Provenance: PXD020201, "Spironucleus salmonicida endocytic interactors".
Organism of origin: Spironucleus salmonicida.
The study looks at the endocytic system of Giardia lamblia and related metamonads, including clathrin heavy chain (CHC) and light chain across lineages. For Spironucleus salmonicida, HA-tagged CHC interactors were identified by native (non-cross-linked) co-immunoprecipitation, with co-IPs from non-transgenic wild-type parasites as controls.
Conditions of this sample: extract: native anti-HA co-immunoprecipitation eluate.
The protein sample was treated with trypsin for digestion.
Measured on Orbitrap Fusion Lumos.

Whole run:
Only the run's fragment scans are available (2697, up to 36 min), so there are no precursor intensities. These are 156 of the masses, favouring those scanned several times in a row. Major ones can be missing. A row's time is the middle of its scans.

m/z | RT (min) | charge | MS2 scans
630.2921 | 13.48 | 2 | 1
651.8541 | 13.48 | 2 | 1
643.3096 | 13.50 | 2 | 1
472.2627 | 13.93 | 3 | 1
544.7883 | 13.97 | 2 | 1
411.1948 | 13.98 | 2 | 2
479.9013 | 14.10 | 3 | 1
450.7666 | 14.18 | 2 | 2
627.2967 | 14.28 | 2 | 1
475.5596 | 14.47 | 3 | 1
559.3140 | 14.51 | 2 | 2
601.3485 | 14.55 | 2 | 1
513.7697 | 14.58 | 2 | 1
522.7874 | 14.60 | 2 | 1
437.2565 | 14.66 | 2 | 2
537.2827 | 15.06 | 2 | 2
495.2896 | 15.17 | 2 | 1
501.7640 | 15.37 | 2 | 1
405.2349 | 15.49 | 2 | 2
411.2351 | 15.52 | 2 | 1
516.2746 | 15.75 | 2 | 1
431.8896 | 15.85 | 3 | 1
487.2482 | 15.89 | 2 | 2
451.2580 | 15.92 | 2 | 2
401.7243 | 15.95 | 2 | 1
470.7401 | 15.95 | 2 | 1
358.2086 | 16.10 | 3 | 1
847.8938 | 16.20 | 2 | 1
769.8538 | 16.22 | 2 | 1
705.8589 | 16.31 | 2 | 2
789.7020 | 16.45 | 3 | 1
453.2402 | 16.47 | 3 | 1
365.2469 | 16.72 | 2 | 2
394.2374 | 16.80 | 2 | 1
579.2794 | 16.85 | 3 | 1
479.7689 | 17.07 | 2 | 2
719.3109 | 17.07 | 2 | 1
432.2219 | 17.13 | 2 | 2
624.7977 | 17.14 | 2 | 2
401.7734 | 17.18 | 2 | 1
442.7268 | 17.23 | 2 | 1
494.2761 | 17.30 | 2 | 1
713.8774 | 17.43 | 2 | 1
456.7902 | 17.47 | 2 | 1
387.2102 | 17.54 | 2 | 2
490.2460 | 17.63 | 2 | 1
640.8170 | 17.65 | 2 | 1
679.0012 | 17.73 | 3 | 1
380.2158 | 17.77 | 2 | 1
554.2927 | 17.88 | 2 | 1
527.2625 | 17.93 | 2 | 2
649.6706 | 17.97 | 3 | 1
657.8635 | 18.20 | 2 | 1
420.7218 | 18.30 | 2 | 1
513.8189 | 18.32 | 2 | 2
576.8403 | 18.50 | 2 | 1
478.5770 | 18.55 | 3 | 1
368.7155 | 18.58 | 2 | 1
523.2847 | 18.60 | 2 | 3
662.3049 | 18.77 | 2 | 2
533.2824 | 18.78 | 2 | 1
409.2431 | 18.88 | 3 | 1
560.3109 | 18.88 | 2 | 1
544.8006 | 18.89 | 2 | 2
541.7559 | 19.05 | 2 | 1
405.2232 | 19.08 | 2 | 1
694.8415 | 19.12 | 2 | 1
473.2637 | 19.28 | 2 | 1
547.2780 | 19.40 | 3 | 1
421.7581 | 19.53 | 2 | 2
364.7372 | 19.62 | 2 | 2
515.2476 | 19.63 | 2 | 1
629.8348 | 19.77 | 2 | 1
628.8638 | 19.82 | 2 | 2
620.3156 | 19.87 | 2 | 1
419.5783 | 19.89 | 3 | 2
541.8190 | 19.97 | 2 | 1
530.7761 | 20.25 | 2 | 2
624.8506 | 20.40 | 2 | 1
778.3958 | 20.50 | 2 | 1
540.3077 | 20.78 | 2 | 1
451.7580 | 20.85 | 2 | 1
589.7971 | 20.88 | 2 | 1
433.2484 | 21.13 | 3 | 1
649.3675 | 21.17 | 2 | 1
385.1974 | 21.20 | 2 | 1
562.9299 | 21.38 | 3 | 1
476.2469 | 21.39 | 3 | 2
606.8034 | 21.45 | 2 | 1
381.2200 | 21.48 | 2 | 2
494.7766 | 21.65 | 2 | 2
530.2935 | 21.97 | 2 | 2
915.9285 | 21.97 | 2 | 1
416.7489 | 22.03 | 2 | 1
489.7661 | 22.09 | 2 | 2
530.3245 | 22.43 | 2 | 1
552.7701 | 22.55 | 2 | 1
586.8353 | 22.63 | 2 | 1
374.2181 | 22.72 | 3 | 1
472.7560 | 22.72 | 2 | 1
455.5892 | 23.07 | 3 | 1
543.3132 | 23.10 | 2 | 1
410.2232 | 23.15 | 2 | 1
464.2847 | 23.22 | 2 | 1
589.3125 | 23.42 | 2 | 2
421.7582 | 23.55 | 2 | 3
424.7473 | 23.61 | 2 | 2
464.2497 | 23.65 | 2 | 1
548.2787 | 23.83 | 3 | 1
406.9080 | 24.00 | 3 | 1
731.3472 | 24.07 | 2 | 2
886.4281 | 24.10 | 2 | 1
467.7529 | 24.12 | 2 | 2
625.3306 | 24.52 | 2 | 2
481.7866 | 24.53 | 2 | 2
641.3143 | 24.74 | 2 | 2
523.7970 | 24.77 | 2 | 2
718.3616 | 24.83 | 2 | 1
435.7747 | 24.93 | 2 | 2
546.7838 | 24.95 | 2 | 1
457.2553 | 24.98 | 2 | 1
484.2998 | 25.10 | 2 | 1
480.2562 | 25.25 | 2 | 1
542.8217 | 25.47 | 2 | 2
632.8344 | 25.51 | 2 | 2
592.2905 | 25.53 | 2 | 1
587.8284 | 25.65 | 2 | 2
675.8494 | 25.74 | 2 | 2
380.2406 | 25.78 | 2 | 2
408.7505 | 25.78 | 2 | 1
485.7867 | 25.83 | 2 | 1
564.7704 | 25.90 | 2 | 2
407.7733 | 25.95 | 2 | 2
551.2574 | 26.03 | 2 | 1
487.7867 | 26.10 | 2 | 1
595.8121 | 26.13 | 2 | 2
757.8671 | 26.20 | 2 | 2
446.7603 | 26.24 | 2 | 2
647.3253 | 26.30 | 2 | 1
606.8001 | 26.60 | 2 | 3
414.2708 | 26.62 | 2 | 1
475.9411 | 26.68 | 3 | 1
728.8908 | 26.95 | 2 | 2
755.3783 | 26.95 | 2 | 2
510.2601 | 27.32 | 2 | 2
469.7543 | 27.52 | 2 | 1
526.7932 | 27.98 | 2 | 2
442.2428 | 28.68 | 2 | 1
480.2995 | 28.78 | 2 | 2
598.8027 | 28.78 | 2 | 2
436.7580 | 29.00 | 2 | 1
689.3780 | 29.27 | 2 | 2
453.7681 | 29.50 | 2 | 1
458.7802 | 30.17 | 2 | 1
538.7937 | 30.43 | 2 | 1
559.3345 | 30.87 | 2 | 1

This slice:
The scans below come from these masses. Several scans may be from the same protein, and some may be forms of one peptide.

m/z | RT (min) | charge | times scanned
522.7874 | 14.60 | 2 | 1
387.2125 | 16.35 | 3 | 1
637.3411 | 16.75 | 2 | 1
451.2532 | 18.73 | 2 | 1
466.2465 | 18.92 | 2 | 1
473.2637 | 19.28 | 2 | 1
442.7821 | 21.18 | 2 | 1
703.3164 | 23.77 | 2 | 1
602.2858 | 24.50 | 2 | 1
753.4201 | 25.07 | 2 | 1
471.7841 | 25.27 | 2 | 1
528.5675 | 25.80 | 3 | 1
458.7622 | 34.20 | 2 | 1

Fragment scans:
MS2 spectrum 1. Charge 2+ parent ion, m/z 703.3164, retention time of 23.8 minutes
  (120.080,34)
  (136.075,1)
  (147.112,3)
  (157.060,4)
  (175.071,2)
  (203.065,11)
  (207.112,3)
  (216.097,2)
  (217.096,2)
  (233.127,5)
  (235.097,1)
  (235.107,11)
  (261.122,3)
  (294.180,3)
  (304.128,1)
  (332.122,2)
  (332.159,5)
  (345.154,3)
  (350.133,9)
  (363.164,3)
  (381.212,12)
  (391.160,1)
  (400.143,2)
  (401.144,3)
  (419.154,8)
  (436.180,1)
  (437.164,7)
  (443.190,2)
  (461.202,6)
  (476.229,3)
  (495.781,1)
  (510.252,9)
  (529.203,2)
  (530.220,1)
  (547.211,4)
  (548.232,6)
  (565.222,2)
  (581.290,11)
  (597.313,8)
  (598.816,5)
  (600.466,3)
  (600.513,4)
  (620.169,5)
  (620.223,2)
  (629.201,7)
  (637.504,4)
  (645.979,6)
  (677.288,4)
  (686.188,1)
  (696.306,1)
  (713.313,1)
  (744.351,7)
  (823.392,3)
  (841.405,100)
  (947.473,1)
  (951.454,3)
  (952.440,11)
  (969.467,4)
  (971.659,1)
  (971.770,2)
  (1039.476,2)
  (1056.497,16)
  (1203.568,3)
Peak identities: imm(F) (120.080), imm(Y) (136.075), y1 (147.112), a2 (175.071), b2 (203.065), int(FS-CO) (207.112), int(SQ) (216.097), int(FS-H2O) (217.096), int(PY-CO) (233.127), int(FS) (235.107), int(PY) (261.122), y2 (294.180), b3-H2O (332.122), int(PYA) (332.159), int(FSQ-H2O) (345.154), b3 (350.133), int(FSQ) (363.164), y3 (381.212), b4-H2O (419.154), b4 (437.164), int(PYAE) (461.202), y8-H2O 2+ (476.229), y4 (510.252), b5-H2O (547.211), int(PYAES) (548.232), b5 (565.222), y5 (581.290), y6 (744.351), y7-H2O (823.392), y7 (841.405), y8-H2O (951.454), y8-NH3 (952.440), y8 (969.467), y9-NH3 (1039.476), y9 (1056.497), y10 (1203.568)
Candidate: SDFSQPYAESFK - 99%
Source protein: Uncharacterized protein (SS50377_19152, V6LAF3)

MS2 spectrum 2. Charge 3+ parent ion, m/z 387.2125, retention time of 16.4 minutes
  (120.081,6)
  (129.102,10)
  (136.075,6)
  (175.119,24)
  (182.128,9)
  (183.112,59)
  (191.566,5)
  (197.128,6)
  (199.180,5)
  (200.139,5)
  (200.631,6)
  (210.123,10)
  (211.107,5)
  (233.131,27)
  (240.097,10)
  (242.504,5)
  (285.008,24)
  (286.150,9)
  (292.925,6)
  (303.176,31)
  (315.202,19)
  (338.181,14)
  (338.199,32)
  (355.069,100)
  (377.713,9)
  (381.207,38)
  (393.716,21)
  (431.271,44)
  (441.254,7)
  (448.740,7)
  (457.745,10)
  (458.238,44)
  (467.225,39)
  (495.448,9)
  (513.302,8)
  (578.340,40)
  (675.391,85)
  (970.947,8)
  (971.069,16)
Peak identities: imm(F) (120.081), y1 (175.119), a2 (200.139), b2-H2O (210.123), b2-NH3 (211.107), y2-NH3 (286.150), y2 (303.176), b3-H2O (338.181), y5 2+ (338.199), precursor-H2O 3+ (381.207), y6-H2O 2+ (393.716), y3 (431.271), y7-H2O 2+ (457.745), y7-NH3 2+ (458.238), b4-H2O (467.225), y4 (578.340), y5 (675.391)
Candidate: QVQEPFKQR - 99%
Source protein: Annexin (SS50377_10477, V6LZS9)

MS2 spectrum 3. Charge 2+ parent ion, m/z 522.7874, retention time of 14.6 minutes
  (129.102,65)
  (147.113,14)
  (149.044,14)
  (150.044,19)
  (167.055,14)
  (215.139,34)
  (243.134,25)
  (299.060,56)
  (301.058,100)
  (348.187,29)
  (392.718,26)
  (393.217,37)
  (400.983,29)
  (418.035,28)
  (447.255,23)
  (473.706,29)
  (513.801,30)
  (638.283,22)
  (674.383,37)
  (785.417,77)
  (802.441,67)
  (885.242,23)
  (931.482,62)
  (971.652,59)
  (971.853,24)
Peak identities: y1-H2O (129.102), y1 (147.113), a2 (215.139), b2 (243.134), y3 (348.187), y7-H2O 2+ (392.718), y4 (447.255), y6 (674.383), y7-NH3 (785.417), y7 (802.441), y8 (931.482)
Candidate: IEQQVVSNK - 99%
Source protein: WD40 domain-containing protein (SS50377_18519, V6LCP2)

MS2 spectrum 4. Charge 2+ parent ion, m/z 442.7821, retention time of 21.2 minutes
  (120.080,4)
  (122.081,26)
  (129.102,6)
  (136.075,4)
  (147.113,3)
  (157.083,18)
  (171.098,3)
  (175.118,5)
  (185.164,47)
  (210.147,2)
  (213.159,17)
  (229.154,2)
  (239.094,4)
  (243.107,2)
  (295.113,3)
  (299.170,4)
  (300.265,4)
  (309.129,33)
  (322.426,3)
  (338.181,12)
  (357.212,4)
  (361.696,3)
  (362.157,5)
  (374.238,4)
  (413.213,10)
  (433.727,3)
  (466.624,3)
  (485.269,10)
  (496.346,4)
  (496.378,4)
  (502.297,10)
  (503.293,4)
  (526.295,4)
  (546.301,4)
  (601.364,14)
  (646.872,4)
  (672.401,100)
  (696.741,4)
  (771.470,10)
Peak identities: y1-H2O (129.102), y1 (147.113), a2 (185.164), b2 (213.159), int(QN) (243.107), int(AVQ) (299.170), y3-NH3 (357.212), y3 (374.238), int(AVQN) (413.213), y4-NH3 (485.269), y4 (502.297), y5 (601.364), y6 (672.401), y7 (771.470)
Candidate: LVAVQNLK - 99%
Source protein: WD40 domain-containing protein (SS50377_18519, V6LCP2)

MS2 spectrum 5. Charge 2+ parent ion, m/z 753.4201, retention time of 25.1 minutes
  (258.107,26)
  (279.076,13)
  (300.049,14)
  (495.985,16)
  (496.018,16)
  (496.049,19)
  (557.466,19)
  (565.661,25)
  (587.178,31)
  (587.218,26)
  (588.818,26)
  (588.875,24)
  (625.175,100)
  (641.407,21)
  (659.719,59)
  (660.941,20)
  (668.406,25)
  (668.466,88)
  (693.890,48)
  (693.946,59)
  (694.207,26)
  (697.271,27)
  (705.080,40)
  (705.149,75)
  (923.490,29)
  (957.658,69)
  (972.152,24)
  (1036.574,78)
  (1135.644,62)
Peak identities: b3 (258.107), y8 (923.490), y9 (1036.574), y10 (1135.644)
Candidate: GAEIVIFRPSTSTK - 90%
Source protein: Uncharacterized protein (SS50377_19152, V6LAF3)

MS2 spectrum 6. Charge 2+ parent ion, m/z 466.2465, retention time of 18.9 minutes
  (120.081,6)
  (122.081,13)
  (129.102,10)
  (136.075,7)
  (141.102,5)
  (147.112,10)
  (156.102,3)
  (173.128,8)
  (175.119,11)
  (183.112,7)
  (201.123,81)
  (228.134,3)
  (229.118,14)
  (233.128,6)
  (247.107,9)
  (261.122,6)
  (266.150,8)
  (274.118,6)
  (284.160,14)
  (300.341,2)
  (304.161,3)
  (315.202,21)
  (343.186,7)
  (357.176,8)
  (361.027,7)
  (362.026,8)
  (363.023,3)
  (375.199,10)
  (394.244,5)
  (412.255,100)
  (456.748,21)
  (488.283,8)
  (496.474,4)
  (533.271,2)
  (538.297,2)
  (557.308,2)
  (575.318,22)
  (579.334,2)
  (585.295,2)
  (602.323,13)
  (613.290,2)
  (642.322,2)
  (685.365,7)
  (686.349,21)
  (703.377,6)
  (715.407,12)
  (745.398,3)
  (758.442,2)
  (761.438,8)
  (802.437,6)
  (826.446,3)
Peak identities: y1-H2O (129.102), imm(Y) (136.075), y1 (147.112), a2 (201.123), b2 (229.118), int(YP-CO) (233.128), int(YP) (261.122), int(PPA) (266.150), y3 (315.202), b3 (357.176), y4-H2O (394.244), y4 (412.255), y5 (575.318), y6-NH3 (686.349), y6 (703.377)
Candidate: DLQYPPAK - 90%
Source protein: Uncharacterized protein (SS50377_19152, V6LAF3)

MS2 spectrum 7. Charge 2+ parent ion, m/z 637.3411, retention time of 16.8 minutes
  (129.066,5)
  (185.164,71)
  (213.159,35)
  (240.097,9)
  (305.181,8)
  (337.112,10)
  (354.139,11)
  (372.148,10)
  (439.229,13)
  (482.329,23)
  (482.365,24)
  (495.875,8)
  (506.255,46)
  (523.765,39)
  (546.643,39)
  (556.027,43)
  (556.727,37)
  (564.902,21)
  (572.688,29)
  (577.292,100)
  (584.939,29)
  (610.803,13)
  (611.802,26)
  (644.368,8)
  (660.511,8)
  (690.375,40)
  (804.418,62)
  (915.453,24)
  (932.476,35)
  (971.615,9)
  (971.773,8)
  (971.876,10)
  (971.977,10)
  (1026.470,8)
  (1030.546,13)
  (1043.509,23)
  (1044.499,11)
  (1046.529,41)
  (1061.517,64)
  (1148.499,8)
Peak identities: a2 (185.164), b2 (213.159), y3 (305.181), int(EQN-H2O) (354.139), int(EQN) (372.148), y5 (506.255), y6 (577.292), y7 (690.375), y8 (804.418), y9-NH3 (915.453), y9 (932.476), y10-H2O (1043.509), y10-NH3 (1044.499), y10 (1061.517)
Candidate: LVEQNIASNGTK - 99%
Source protein: ABC transporter family protein (SS50377_14356, V6LNH0)

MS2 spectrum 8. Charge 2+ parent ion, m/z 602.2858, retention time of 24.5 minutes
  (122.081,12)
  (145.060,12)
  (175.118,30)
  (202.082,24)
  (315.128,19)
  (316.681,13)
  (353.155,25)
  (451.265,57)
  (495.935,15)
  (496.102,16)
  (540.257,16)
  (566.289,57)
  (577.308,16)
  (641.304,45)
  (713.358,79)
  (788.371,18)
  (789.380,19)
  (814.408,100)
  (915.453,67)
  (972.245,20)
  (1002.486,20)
Peak identities: b2 (145.060), y1 (175.118), b3 (202.082), y3 (451.265), y4 (566.289), y5 (713.358), y6 (814.408), y7 (915.453), y8 (1002.486)
Candidate: SGGSTTFDYLR - 99%
Source protein: ABC transporter family protein (SS50377_14356, V6LNH0)

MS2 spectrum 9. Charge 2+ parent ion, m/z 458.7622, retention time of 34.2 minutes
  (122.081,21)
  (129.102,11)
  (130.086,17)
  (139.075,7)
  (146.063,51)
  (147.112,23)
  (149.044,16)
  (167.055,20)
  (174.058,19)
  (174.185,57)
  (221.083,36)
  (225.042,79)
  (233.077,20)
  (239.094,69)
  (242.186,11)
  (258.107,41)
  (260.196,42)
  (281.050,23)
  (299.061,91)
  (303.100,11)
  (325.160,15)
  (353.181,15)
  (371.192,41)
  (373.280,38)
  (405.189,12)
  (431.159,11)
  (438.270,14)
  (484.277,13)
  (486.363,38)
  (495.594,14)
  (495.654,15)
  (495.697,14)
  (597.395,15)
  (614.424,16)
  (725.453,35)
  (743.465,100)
Peak identities: y1-H2O (129.102), y1-NH3 (130.086), a1 (146.063), y1 (147.112), b1 (174.058), y2-H2O (242.186), y2 (260.196), b2 (303.100), int(EQL-H2O) (353.181), int(EQL) (371.192), y3 (373.280), b3 (431.159), int(EQLL) (484.277), y4 (486.363), y5-NH3 (597.395), y5 (614.424), y6-H2O (725.453), y6 (743.465)
Candidate: (ac)-MEQLLLK - 60%; else (ac)-MEQILIK - 35%
Mass alone cannot separate the I and L versions.
Source protein: Uncharacterized protein (SS50377_19152, V6LAF3)

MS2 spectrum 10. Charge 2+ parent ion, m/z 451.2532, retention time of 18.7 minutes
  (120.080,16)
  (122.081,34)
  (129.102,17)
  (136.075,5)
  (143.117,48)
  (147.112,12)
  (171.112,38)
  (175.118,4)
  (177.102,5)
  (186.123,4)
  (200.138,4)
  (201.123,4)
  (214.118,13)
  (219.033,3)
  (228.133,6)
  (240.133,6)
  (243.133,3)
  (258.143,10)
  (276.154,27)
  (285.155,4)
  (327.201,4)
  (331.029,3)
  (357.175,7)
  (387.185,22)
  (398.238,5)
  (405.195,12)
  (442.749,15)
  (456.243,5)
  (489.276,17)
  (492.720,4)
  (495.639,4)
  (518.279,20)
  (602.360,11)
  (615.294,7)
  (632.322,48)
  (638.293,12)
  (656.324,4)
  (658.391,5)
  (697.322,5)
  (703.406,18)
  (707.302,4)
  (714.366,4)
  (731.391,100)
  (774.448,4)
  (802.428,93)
Peak identities: y1-H2O (129.102), a2 (143.117), y1 (147.112), b2 (171.112), int(VN-CO) (186.123), int(NL-CO) (200.138), int(VN) (214.118), int(NL) (228.133), int(LE) (243.133), y2-H2O (258.143), y2 (276.154), int(AVN) (285.155), int(VNL) (327.201), int(NLE) (357.175), y3-H2O (387.185), int(AVNL) (398.238), y3 (405.195), int(VNLE) (456.243), y4 (518.279), y5-NH3 (615.294), y5 (632.322), y6-NH3 (714.366), y6 (731.391), y7 (802.428)
Candidate: VAVNLEEK - 99%
Source protein: Uncharacterized protein (SS50377_19152, V6LAF3)

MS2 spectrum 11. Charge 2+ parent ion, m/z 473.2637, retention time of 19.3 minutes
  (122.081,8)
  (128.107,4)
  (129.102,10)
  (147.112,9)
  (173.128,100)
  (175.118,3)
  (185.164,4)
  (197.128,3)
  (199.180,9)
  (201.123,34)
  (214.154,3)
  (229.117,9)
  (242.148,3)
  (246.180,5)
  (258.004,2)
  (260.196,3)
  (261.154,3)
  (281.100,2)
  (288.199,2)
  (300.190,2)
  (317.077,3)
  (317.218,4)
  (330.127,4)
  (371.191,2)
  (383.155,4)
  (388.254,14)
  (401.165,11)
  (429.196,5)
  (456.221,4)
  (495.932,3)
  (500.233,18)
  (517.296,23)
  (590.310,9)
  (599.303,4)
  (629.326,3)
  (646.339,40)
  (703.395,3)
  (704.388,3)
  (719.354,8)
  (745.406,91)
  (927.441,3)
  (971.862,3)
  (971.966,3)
Peak identities: y1-H2O (129.102), y1 (147.112), a2 (173.128), b2 (201.123), int(VE) (229.117), int(AAV) (242.148), y2 (246.180), b3 (300.190), y3 (317.218), int(EEA) (330.127), int(EAAV) (371.191), y4 (388.254), int(EEAA) (401.165), int(VEEA) (429.196), y5 (517.296), y6 (646.339), y7 (745.406)
Candidate: SIVEEAAVK - 99%
Source protein: WD40 domain-containing protein (SS50377_18519, V6LCP2)

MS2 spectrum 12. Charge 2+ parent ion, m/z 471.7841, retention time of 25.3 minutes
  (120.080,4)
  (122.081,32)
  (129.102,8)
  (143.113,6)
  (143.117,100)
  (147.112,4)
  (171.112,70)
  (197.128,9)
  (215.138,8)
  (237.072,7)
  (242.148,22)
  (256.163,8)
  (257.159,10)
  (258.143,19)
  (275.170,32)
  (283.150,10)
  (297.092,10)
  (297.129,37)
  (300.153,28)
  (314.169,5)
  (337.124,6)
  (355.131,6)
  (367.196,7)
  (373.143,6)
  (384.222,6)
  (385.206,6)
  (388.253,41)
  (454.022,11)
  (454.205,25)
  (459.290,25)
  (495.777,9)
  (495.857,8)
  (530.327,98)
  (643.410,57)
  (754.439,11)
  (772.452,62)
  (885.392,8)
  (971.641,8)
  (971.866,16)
Peak identities: y1-H2O (129.102), a2 (143.117), y1 (147.112), b2 (171.112), int(LQ) (242.148), int(IAA) (256.163), y2-H2O (257.159), y2-NH3 (258.143), y2 (275.170), b3 (300.153), int(EIA) (314.169), int(AALQ) (384.222), int(EIAA) (385.206), y3 (388.253), y4 (459.290), y5 (530.327), y6 (643.410), y7-H2O (754.439), y7 (772.452)
Candidate: GLEIAALQK - 99%
Source protein: WD40 domain-containing protein (SS50377_18519, V6LCP2)

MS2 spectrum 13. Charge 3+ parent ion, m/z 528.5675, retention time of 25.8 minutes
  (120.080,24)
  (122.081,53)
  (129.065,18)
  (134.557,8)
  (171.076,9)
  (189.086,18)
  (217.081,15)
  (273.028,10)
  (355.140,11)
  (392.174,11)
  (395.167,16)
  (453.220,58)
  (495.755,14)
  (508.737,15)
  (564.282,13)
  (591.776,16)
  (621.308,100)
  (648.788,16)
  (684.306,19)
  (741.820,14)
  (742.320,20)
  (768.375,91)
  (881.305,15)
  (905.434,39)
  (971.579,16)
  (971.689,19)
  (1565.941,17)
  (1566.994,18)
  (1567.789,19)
Peak identities: imm(F) (120.080), int(GA) (129.065), a2 (189.086), b2 (217.081), y8 2+ (453.220), y9-H2O 2+ (508.737), y5 (564.282), y6 (621.308), y11 2+ (648.788), y12 2+ (684.306), y13 2+ (741.820), y13 2+ isotope (742.320), y7 (768.375), y8 (905.434)
Candidate: TDADFEHFGANFGR - 99%
Source protein: Uncharacterized protein (SS50377_19152, V6LAF3)

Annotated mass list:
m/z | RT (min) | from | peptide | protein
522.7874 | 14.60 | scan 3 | IEQQVVSNK | WD40 domain-containing protein (V6LCP2)
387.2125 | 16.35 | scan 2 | QVQEPFKQR | Annexin (V6LZS9)
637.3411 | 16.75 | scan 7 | LVEQNIASNGTK | ABC transporter family protein (V6LNH0)
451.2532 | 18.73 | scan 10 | VAVNLEEK | Uncharacterized protein (V6LAF3)
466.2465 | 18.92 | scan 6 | DLQYPPAK | Uncharacterized protein (V6LAF3)
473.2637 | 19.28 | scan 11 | SIVEEAAVK | WD40 domain-containing protein (V6LCP2)
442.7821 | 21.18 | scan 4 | LVAVQNLK | WD40 domain-containing protein (V6LCP2)
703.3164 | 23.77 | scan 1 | SDFSQPYAESFK | Uncharacterized protein (V6LAF3)
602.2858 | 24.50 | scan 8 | SGGSTTFDYLR | ABC transporter family protein (V6LNH0)
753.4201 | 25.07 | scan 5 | GAEIVIFRPSTSTK | Uncharacterized protein (V6LAF3)
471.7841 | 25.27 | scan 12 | GLEIAALQK | WD40 domain-containing protein (V6LCP2)
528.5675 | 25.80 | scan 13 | TDADFEHFGANFGR | Uncharacterized protein (V6LAF3)
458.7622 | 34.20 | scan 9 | (ac)-MEQLLLK (I or L uncertain) | Uncharacterized protein (V6LAF3)

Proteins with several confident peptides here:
- Scans 1, 5, 6, 9, 10 and 13: 6 peptides of Uncharacterized protein (SS50377_19152, V6LAF3). These scans cover residues 1-7, 142-155, 157-164, 362-373, 400-413 and 886-893 of its 896 residues.
- Scans 3, 4, 11 and 12: 4 peptides of WD40 domain-containing protein (SS50377_18519, V6LCP2). These scans cover residues 5-13, 742-750, 2083-2091 and 2121-2128 of its 2261 residues.
- Scans 7 and 8: 2 peptides of ABC transporter family protein (SS50377_14356, V6LNH0). These scans cover residues 606-616 and 659-670 of its 1009 residues.